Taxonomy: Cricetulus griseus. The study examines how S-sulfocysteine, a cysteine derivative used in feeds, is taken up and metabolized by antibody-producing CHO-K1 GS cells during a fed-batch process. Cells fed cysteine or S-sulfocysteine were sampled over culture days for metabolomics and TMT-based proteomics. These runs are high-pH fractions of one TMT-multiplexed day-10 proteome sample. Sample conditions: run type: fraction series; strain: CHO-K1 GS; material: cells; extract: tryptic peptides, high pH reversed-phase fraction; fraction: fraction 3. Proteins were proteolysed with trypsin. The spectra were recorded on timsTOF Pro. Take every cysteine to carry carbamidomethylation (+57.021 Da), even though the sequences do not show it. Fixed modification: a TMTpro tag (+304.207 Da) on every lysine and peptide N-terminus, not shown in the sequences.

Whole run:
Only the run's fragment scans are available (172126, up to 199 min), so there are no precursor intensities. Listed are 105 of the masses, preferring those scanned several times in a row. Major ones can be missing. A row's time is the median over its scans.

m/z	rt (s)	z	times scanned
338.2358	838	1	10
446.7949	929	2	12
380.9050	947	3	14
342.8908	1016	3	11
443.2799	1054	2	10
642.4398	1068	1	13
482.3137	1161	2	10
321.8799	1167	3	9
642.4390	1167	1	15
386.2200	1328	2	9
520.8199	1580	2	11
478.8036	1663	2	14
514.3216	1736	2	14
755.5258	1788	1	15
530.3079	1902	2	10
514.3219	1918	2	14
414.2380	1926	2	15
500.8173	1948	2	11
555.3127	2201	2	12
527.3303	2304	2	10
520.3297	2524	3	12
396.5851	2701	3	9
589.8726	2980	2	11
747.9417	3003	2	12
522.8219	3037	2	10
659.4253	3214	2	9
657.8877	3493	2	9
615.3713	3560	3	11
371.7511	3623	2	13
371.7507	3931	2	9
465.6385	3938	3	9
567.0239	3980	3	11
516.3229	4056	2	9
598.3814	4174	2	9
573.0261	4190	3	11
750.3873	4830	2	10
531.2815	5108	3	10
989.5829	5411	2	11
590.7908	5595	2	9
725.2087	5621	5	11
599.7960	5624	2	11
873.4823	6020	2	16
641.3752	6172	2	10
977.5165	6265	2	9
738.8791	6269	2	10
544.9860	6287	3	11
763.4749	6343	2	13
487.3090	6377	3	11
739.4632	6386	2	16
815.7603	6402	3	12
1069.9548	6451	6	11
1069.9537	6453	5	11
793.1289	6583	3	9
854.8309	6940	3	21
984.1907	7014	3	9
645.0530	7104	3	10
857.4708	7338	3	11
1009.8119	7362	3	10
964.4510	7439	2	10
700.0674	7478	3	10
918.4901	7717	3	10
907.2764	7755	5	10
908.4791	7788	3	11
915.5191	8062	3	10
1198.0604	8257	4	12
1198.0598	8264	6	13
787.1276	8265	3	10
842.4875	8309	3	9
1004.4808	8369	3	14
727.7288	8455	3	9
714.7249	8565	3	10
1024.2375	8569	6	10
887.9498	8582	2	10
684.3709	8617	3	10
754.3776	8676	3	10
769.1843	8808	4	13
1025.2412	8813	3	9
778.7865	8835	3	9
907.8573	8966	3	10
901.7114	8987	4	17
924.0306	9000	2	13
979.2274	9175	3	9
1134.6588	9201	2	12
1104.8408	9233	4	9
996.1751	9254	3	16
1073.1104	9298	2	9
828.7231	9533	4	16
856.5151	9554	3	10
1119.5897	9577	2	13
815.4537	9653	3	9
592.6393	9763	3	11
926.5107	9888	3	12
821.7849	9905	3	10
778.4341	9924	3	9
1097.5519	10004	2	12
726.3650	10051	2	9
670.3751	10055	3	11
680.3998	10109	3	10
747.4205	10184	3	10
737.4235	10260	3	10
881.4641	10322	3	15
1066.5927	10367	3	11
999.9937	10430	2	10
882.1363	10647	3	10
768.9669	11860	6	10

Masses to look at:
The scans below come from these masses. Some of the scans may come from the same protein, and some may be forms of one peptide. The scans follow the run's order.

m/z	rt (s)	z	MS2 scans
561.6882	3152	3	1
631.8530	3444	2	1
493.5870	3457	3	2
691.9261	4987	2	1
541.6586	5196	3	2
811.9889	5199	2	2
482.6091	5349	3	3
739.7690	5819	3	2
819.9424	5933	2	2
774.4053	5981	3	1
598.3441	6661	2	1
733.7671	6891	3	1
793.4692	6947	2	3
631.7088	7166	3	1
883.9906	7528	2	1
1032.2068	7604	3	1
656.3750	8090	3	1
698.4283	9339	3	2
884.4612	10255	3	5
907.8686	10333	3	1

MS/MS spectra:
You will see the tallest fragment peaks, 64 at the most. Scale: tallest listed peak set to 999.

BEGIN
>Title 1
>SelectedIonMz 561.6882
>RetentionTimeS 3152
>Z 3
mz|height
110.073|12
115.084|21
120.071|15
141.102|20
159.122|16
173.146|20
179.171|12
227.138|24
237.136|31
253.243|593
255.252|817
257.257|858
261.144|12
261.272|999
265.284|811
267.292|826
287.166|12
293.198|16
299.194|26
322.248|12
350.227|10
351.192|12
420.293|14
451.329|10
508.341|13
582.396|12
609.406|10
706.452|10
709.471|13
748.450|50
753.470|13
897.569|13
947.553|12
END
Ranked matches:
1. QKPVVGPPPR: 60%
Annotation:
b6^2+ 609.41
b8^2+ 706.45

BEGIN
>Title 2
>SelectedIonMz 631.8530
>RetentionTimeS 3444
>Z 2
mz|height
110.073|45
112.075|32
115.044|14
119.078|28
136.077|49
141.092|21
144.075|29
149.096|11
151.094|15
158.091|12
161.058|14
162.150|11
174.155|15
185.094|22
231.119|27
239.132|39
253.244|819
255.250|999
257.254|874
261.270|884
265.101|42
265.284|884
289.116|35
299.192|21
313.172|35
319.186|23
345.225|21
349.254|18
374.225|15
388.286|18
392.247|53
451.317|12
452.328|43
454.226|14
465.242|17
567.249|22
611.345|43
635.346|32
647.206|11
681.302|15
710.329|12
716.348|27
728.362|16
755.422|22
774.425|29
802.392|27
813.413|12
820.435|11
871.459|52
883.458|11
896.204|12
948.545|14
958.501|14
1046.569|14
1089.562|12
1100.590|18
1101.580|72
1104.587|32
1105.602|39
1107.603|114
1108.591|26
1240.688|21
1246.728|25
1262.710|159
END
Ranked matches: none found

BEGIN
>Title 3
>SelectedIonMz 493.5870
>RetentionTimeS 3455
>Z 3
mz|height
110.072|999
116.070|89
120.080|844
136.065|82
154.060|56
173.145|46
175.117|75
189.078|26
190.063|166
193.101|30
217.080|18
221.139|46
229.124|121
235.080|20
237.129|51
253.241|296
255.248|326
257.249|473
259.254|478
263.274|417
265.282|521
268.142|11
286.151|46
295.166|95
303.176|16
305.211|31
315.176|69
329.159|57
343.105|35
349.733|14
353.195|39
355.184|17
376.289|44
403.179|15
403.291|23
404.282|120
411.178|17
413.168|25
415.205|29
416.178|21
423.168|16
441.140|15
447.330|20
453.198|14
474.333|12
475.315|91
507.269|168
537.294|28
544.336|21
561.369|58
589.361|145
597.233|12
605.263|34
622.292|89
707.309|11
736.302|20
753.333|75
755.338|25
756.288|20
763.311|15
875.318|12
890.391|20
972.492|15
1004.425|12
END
Ranked matches:
1. VANHMDGFQR: 99%
Annotation:
immonium H 110.07
immonium F 120.08
y1 175.12
y2-17 286.15
y2 303.18
cleaved tag 305.21
a1 376.29
b1 404.28
a2 447.33
b2 475.32
y4 507.27
a3 561.37
b3 589.36
y5-17 605.26
y5 622.29
y6-17 736.30
y6 753.33
y7 890.39
b6 972.49
y8 1004.43

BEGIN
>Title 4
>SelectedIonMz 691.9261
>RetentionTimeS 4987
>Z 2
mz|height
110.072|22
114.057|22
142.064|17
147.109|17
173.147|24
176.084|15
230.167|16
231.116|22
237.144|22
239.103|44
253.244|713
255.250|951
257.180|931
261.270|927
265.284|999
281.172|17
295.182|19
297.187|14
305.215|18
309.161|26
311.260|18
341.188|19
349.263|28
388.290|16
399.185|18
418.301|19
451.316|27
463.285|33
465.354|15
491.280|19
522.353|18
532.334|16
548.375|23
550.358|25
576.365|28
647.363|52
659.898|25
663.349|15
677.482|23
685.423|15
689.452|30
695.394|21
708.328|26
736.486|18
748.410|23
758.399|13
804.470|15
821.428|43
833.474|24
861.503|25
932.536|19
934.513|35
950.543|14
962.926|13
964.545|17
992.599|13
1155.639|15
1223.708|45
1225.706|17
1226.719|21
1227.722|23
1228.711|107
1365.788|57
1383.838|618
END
Ranked matches:
1. INDTIAK: 90%
Annotation:
b1 418.30
y1 451.32
y2 522.35
b2 532.33
b3 647.36
y4 736.49
b4 748.41
b5 861.50
b6 932.54

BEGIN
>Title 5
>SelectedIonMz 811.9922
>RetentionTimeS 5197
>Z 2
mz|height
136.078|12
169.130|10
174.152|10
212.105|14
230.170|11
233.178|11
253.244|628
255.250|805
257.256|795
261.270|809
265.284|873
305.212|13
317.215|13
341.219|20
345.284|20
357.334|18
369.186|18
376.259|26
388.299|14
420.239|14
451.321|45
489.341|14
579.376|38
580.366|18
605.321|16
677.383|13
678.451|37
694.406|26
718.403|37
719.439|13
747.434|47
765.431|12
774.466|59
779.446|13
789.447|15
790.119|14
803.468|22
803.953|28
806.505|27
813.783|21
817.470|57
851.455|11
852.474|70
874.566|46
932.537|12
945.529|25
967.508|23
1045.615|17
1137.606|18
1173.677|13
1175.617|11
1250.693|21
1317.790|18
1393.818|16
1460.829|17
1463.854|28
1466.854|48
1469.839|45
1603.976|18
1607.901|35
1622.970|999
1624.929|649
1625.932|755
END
Ranked matches:
1. DGGALVQVQK: 80%
Annotation:
cleaved tag 305.21
b1 420.24
y1 451.32
y2 579.38
b4 605.32
y3 678.45
b5 718.40
prec-17^2+ 803.47
y4 806.51
b6 817.47
b7 945.53
prec 1622.97

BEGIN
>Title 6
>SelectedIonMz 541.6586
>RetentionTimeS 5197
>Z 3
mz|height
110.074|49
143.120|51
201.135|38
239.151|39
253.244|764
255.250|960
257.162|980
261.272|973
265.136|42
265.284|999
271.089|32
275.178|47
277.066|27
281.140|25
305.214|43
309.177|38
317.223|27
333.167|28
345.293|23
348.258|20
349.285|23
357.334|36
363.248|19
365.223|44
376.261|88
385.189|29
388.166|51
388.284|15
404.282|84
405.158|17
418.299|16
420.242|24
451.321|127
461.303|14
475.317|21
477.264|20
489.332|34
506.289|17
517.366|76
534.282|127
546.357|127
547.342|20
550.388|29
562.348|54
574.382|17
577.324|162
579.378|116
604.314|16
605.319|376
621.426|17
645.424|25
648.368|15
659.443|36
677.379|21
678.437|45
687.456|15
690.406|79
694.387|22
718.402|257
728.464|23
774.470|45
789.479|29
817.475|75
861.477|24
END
Ranked matches:
1. DGGALVQVQK: 99%
Annotation:
cleaved tag 305.21
b1 420.24
y1 451.32
b2 477.26
a3 506.29
b3 534.28
y2-17 562.35
a4 577.32
y2 579.38
b4 605.32
y3 678.44
a5 690.41
b5 718.40
y4-17 789.48
b6 817.48

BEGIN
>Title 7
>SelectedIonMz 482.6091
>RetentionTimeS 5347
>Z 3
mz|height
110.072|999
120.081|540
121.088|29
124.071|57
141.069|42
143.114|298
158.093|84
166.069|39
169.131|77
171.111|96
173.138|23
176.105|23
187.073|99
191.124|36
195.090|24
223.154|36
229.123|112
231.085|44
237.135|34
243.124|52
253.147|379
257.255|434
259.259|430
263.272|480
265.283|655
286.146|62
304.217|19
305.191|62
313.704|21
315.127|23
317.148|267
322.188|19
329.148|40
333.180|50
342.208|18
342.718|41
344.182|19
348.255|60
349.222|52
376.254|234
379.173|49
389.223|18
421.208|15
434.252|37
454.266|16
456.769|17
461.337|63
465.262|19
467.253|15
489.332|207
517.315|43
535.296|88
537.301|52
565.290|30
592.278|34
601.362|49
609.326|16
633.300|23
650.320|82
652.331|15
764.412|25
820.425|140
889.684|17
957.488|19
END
Ranked matches:
1. ALHGLDAAAFR: 99%
Annotation:
immonium H 110.07
immonium F 120.08
y1-17 158.09
b3^2+ 313.70
y6-17^2+ 317.15
y2 322.19
b4^2+ 342.21
a1 348.26
b1 376.25
a2 461.34
b2 489.33
y5 535.30
y6-17 633.30
y6 650.32
y8 820.43
y9 957.49

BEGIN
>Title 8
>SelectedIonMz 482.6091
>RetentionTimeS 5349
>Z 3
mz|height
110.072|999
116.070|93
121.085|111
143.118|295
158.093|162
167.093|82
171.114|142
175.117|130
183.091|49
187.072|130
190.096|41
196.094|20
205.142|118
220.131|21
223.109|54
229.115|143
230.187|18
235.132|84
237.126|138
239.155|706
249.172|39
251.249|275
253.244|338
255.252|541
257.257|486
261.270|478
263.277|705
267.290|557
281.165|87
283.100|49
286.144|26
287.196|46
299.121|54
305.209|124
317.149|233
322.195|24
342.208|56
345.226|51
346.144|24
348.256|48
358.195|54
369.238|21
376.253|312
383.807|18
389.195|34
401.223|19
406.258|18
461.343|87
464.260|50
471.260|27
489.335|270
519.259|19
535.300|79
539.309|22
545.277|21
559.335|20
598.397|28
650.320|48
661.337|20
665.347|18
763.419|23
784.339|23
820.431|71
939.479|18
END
Same precursor as scan 7 and at about the same time. Shared peaks include that scan's b1, b2, b4^2+, y5, y6 and y8.
Ranked matches:
1. ALHGLDAAAFR: 99%
Annotation:
immonium H 110.07
y1-17 158.09
y1 175.12
y6-17^2+ 317.15
b4^2+ 342.21
a1 348.26
b1 376.25
a2 461.34
y4 464.26
b2 489.34
y5 535.30
a3 598.40
y6 650.32
y7 763.42
y8 820.43
y9-18 939.48

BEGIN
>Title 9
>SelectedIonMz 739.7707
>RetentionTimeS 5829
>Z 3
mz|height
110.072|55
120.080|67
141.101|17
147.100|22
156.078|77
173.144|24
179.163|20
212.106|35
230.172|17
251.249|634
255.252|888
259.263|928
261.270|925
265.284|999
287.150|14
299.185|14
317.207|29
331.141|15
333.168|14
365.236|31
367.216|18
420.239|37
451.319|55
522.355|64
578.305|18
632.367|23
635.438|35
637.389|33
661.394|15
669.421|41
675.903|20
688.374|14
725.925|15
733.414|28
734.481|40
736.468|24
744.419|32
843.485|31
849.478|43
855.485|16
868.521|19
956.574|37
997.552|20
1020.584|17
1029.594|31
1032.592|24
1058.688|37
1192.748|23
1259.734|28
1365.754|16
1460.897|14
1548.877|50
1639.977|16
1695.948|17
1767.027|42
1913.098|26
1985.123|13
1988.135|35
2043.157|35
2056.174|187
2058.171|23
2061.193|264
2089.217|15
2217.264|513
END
Ranked matches:
1. GSEKPLEQAFAK: 90%
Annotation:
immonium F 120.08
y1 451.32
y2 522.36
b3 578.31
y3 669.42
y5 868.52
y6 997.55
b9 1548.88
y9 1639.98
b10 1695.95
Probably mixed in: DPNIVIAK [z=2] - y3 635.44, b4 744.42, b5 843.49, b6 956.57, y7 1058.69

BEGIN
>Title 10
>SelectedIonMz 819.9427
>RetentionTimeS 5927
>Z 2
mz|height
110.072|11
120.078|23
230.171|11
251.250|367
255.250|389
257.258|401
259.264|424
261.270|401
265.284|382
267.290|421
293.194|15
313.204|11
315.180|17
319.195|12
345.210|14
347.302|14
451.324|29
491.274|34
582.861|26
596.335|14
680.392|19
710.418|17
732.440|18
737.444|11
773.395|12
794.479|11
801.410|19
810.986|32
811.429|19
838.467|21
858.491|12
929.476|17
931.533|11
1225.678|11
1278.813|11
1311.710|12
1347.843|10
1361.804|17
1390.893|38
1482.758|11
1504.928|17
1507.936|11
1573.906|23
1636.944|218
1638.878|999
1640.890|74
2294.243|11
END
Ranked matches:
1. ADYFGACVK: 90%
Annotation:
immonium F 120.08
y1 451.32
b2 491.27
y3 710.42
b4 801.41
prec-17^2+ 811.43
y5 838.47
b6 929.48
prec 1638.88

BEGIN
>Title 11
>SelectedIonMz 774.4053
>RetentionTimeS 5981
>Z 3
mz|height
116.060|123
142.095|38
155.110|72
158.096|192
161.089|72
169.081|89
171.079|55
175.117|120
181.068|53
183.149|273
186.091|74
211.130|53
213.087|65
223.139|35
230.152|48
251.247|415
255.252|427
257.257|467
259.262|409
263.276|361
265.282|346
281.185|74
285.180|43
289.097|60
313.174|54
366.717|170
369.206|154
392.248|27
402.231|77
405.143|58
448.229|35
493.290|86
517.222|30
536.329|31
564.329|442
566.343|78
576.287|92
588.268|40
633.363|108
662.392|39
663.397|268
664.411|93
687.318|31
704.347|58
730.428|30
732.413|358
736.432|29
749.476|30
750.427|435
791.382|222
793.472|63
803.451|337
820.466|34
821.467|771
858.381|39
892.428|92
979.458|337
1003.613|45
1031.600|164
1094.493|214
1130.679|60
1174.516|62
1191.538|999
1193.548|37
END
Ranked matches:
1. STAVSAPLVPDSTSQGACLR: 99%
Annotation:
y1 175.12
int PD 213.09
int GAC 289.10
b1 392.25
y3 448.23
b2 493.29
a3 536.33
b3 564.33
y5 576.29
b4 663.40
y6-17 687.32
y6 704.35
b5-18 732.41
b5 750.43
y7 791.38
a6 793.47
b6-18 803.45
b6 821.47
y8 892.43
y9 979.46
a8 1003.61
b8 1031.60
y10 1094.49
b9 1130.68
y11-17 1174.52
y11 1191.54

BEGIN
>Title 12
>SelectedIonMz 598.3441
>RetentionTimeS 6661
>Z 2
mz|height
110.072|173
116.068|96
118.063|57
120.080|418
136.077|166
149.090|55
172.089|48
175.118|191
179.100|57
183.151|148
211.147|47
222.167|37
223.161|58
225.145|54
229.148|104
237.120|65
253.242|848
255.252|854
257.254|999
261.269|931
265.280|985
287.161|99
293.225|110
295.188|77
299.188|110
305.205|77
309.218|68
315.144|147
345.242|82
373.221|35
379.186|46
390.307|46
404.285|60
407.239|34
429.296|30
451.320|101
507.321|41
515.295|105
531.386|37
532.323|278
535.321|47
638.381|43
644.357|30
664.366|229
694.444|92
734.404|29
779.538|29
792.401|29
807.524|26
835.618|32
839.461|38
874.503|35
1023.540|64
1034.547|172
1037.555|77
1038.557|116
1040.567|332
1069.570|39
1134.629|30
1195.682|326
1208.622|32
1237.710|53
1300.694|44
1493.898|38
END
Ranked matches:
1. VMEPLFR: 90%
Annotation:
immonium F 120.08
y1 175.12
b1 404.29
a2 507.32
y4-17 515.30
y4 532.32
b2 535.32
b3 664.37
y6 792.40
b5 874.50
prec 1195.68

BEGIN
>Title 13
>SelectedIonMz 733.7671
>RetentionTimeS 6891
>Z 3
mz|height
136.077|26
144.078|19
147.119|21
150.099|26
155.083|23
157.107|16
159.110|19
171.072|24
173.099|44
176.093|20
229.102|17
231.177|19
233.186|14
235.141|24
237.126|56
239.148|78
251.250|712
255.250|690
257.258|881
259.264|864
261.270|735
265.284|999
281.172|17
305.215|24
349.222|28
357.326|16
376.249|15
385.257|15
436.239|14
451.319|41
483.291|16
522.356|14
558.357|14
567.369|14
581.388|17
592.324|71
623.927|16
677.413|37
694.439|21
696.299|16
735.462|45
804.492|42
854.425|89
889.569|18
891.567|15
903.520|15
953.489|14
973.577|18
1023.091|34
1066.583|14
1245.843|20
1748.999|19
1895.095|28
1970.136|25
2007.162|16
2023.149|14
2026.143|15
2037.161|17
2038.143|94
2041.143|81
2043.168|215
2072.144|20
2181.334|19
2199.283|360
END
Ranked matches:
1. ATDFDVLSYKK: 90%
Annotation:
immonium Y 136.08
cleaved tag 305.22
b1 376.25
y1 451.32
y4-18^2+ 558.36
y4^2+ 567.37
b3 592.32
y8^2+ 804.49
b5 854.43
y10-18^2+ 903.52
b6 953.49
b7 1066.58
b10 1749.00
prec 2199.28

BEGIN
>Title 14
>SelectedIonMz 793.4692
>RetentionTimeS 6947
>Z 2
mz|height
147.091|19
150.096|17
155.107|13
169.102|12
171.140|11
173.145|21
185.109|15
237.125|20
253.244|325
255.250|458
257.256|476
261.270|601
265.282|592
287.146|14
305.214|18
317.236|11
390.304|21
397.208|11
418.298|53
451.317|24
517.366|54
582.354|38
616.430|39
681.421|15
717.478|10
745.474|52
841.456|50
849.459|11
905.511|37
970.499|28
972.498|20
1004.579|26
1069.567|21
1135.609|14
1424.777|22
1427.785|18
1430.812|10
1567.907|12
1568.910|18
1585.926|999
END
Ranked matches:
1. LVVECVMK: 90%
Annotation:
cleaved tag 305.21
a1 390.30
b1 418.30
y1 451.32
b2 517.37
y2 582.35
b3 616.43
y3 681.42
a4 717.48
b4 745.47
y4 841.46
b5 905.51
y5 970.50
b6 1004.58
y6 1069.57
b7 1135.61
prec 1585.93

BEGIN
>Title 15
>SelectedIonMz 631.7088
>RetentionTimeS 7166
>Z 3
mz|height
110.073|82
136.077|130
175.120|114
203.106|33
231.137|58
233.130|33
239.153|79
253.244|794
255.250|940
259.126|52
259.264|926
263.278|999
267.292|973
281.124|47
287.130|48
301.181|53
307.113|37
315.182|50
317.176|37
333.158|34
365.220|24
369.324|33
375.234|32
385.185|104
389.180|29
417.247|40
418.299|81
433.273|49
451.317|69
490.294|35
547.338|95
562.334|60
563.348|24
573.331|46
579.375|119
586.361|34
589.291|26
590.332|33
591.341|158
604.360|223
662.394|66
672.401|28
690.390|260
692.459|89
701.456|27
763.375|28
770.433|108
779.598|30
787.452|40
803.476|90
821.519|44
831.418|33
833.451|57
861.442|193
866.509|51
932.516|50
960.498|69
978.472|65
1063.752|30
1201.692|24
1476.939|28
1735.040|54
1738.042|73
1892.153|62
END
Ranked matches:
1. LEGPCVLQIQK: 90%
Annotation:
b1 418.30
y1 451.32
b2 547.34
y2 579.38
b3 604.36
y3 692.46
a5 833.45
b5 861.44

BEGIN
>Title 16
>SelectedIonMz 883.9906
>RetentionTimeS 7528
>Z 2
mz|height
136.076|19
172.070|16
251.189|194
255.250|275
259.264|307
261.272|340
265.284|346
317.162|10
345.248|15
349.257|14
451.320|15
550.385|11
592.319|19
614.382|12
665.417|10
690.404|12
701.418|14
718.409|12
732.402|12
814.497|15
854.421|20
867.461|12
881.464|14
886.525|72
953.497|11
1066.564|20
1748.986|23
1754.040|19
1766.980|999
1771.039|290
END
Against scan 13, this peptide measures about 432.31 Da lighter. Recurring here: scan 13's b3, b5, b6, b7 and y1.
Ranked matches:
1. ATDFDVLSYK: 90%
Annotation:
immonium Y 136.08
y1 451.32
b3 592.32
y2 614.38
y3 701.42
y4 814.50
b5 854.42
b6 953.50
b7 1066.56
prec 1766.98

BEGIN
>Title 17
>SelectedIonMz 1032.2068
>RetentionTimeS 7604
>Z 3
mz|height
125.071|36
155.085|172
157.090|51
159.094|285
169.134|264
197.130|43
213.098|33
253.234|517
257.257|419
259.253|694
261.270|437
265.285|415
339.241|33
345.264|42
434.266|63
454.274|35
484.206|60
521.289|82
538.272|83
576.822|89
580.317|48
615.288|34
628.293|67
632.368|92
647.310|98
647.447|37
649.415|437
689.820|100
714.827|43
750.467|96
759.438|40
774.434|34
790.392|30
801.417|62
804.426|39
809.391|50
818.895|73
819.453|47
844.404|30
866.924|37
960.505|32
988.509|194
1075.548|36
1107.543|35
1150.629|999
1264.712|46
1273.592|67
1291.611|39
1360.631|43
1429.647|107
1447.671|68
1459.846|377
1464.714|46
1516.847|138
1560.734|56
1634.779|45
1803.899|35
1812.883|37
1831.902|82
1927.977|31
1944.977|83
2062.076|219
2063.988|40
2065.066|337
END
Ranked matches:
1. ESPPSWSTDSSLGPVLPESSTPTK: 90%
Annotation:
immonium W 159.09
b2 521.29
y9^2+ 632.37
y3 649.42
y4 750.47
a6 960.51
b6 988.51
b7 1075.55
y8 1150.63
b9-18 1273.59
b9 1291.61
b10-18 1360.63
b11-18 1447.67
y11 1459.85
y12 1516.85
b12-18 1560.73
a15 1803.90
b15 1831.90
b16 1944.98

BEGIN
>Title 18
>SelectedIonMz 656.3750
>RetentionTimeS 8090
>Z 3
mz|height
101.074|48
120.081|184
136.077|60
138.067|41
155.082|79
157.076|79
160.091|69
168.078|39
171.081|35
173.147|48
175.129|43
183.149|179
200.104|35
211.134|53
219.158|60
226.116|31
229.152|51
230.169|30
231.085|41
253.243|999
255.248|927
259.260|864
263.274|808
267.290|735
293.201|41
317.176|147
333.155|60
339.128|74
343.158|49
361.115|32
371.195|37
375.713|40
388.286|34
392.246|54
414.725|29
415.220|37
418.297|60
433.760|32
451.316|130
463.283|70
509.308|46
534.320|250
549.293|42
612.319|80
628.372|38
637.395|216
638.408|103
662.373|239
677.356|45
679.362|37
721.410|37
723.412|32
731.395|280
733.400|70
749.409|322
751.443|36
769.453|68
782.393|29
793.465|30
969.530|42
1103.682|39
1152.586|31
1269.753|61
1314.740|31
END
Ranked matches:
1. SAAQSPLEELWK: 99%
Annotation:
b1 392.25
y1 451.32
b2 463.28
b3 534.32
y2 637.40
b4 662.37
a5 721.41
b5-18 731.40
b5 749.41

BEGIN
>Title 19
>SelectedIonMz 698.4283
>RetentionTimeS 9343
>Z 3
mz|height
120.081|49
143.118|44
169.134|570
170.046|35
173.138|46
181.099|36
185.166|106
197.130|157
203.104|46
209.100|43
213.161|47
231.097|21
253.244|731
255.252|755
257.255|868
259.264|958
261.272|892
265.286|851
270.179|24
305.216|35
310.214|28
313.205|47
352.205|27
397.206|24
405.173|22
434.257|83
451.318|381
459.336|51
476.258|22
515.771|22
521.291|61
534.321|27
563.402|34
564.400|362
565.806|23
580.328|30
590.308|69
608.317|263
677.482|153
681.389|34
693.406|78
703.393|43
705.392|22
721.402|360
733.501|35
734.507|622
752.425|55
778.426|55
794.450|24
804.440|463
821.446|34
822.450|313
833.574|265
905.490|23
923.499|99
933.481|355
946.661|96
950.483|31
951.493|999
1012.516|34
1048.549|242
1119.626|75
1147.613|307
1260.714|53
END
Ranked matches:
1. ESSLTEPVIVGLLK: 99%
Annotation:
int VI-28 185.17
int TE-28 203.10
int VI 213.16
int TE 231.10
int IVG 270.18
cleaved tag 305.22
int PVI 310.21
b1 434.26
y1 451.32
b2 521.29
y2 564.40
a3 580.33
b3-18 590.31
b3 608.32
y3 677.48
a4 693.41
b4-18 703.39
b4 721.40
y4 734.51
a5 794.45
b5-18 804.44
b5 822.45
y5 833.57
a6 923.50
b6-18 933.48
y6 946.66
b6 951.49
b7 1048.55
b8 1147.61
b9 1260.71

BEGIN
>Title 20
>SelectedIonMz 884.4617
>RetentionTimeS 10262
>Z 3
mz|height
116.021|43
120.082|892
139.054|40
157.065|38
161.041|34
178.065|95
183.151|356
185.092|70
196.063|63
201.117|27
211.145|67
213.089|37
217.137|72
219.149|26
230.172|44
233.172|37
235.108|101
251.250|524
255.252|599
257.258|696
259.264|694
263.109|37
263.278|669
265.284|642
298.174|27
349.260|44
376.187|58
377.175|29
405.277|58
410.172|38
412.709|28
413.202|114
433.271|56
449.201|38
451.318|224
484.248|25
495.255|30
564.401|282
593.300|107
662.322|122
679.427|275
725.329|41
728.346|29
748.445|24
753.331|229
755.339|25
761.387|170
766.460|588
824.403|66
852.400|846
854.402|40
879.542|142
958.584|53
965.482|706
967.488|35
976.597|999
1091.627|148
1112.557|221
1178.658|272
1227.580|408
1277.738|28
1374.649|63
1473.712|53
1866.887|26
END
Ranked matches:
1. QCCVLFDFVSDPLSDLK: 99%
Annotation:
immonium F 120.08
int PL 211.15
int PLS 298.17
int LFD 376.19
a1 405.28
int FDF 410.17
int SDPL 413.20
b1 433.27
int DFVS 449.20
y1 451.32
y2 564.40
b2 593.30
y3 679.43
a3 725.33
y4-18 748.45
b3 753.33
y4 766.46
a4 824.40
b4 852.40
y5 879.54
y6-18 958.58
b5 965.48
y6 976.60
y7 1091.63
b6 1112.56
y8 1178.66
b7 1227.58
b8 1374.65
b9 1473.71

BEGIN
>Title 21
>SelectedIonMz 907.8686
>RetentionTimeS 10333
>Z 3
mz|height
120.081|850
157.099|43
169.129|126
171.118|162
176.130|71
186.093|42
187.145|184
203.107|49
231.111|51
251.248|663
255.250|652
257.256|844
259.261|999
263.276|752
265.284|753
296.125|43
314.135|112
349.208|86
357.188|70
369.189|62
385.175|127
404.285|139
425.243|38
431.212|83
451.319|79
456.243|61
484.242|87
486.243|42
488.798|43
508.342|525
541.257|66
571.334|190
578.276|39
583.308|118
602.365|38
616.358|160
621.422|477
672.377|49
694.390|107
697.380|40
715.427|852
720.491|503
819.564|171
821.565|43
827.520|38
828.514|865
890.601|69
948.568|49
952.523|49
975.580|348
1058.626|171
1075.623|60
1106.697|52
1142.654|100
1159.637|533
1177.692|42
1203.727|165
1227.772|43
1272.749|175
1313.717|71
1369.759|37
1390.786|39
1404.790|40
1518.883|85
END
Ranked matches:
1. VPDVLFTTIDLPTDAVVIGK: 99%
Annotation:
immonium F 120.08
int PTD-18 296.13
int PTD 314.14
b1 404.29
int TTID 431.21
y1 451.32
int PTDAV 484.24
y2 508.34
int PTDAVV 583.31
y9^2+ 602.37
b3 616.36
y3 621.42
b4 715.43
y4 720.49
y5 819.56
b5 828.51
y6 890.60
b6 975.58
b7-18 1058.63
b8 1177.69
y9 1203.73
b9-18 1272.75
b11 1518.88

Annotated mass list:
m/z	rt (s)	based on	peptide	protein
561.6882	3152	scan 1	QKPVVGPPPR (uncertain)	Tudor domain-containing protein 3 (A0A061ILG4), if the peptide is right
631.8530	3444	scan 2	unknown	-
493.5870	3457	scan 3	VANHMDGFQR	LIM domain-containing protein 1 (A0A061I149)
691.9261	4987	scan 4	INDTIAK	C2cd5
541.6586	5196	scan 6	DGGALVQVQK	Fabp4
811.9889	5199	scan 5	DGGALVQVQK (uncertain)	Fabp4, if the peptide is right
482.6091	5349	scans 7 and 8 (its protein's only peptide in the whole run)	ALHGLDAAAFR	Nucleoside diphosphate-linked moiety X motif 6 (G3HTL2) (rests on one peptide)
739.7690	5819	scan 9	GSEKPLEQAFAK	LIM domain-containing protein 1 (A0A061I149)
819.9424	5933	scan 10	ADYFGACVK	LIM domain-containing protein 1 (A0A061I149)
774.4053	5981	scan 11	STAVSAPLVPDSTSQGACLR	LIM domain-containing protein 1 (A0A061I149)
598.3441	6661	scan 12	VMEPLFR	Ppp2r5d
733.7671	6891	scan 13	ATDFDVLSYKK	LIM domain-containing protein 1 (A0A061I149)
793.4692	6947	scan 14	LVVECVMK	Fabp4
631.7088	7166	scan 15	LEGPCVLQIQK	Tudor domain-containing protein 3 (A0A061ILG4)
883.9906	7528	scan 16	ATDFDVLSYK	LIM domain-containing protein 1 (A0A061I149)
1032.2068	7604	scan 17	ESPPSWSTDSSLGPVLPESSTPTK	LIM domain-containing protein 1 (A0A061I149)
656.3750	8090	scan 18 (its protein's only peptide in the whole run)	SAAQSPLEELWK	Dtymk (rests on one peptide)
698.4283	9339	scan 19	ESSLTEPVIVGLLK	Ppp2r5d
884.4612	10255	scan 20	QCCVLFDFVSDPLSDLK	Ppp2r5d
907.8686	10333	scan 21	VPDVLFTTIDLPTDAVVIGK	C2cd5

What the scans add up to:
- Scans 3, 9, 10, 11, 13, 16 and 17: 7 peptides of LIM domain-containing protein 1 (H671_4g13220, A0A061I149). These scans cover residues 286-305, 394-417, 457-465, 733-743, 935-944 and 966-977 of its 1241 residues.
- Scans 4 and 21: 2 peptides of C2 domain-containing protein 5 (C2cd5, A0A8C2QMG1). These scans cover residues 493-512 and 620-626 of its 1052 residues.
- Scans 6 and 14: 2 peptides of Fatty acid binding protein 4, adipocyte (Fabp4, G3I4E8). These scans cover residues 88-97 and 114-121 of its 132 residues. Scan 5 may belong here too.
- Scans 12, 19 and 20: 3 peptides of Serine/threonine-protein phosphatase 2A 56 kDa regulatory subunit (Ppp2r5d, A0A8C2LXC9). These scans cover residues 116-132, 346-359 and 391-397 of its 594 residues.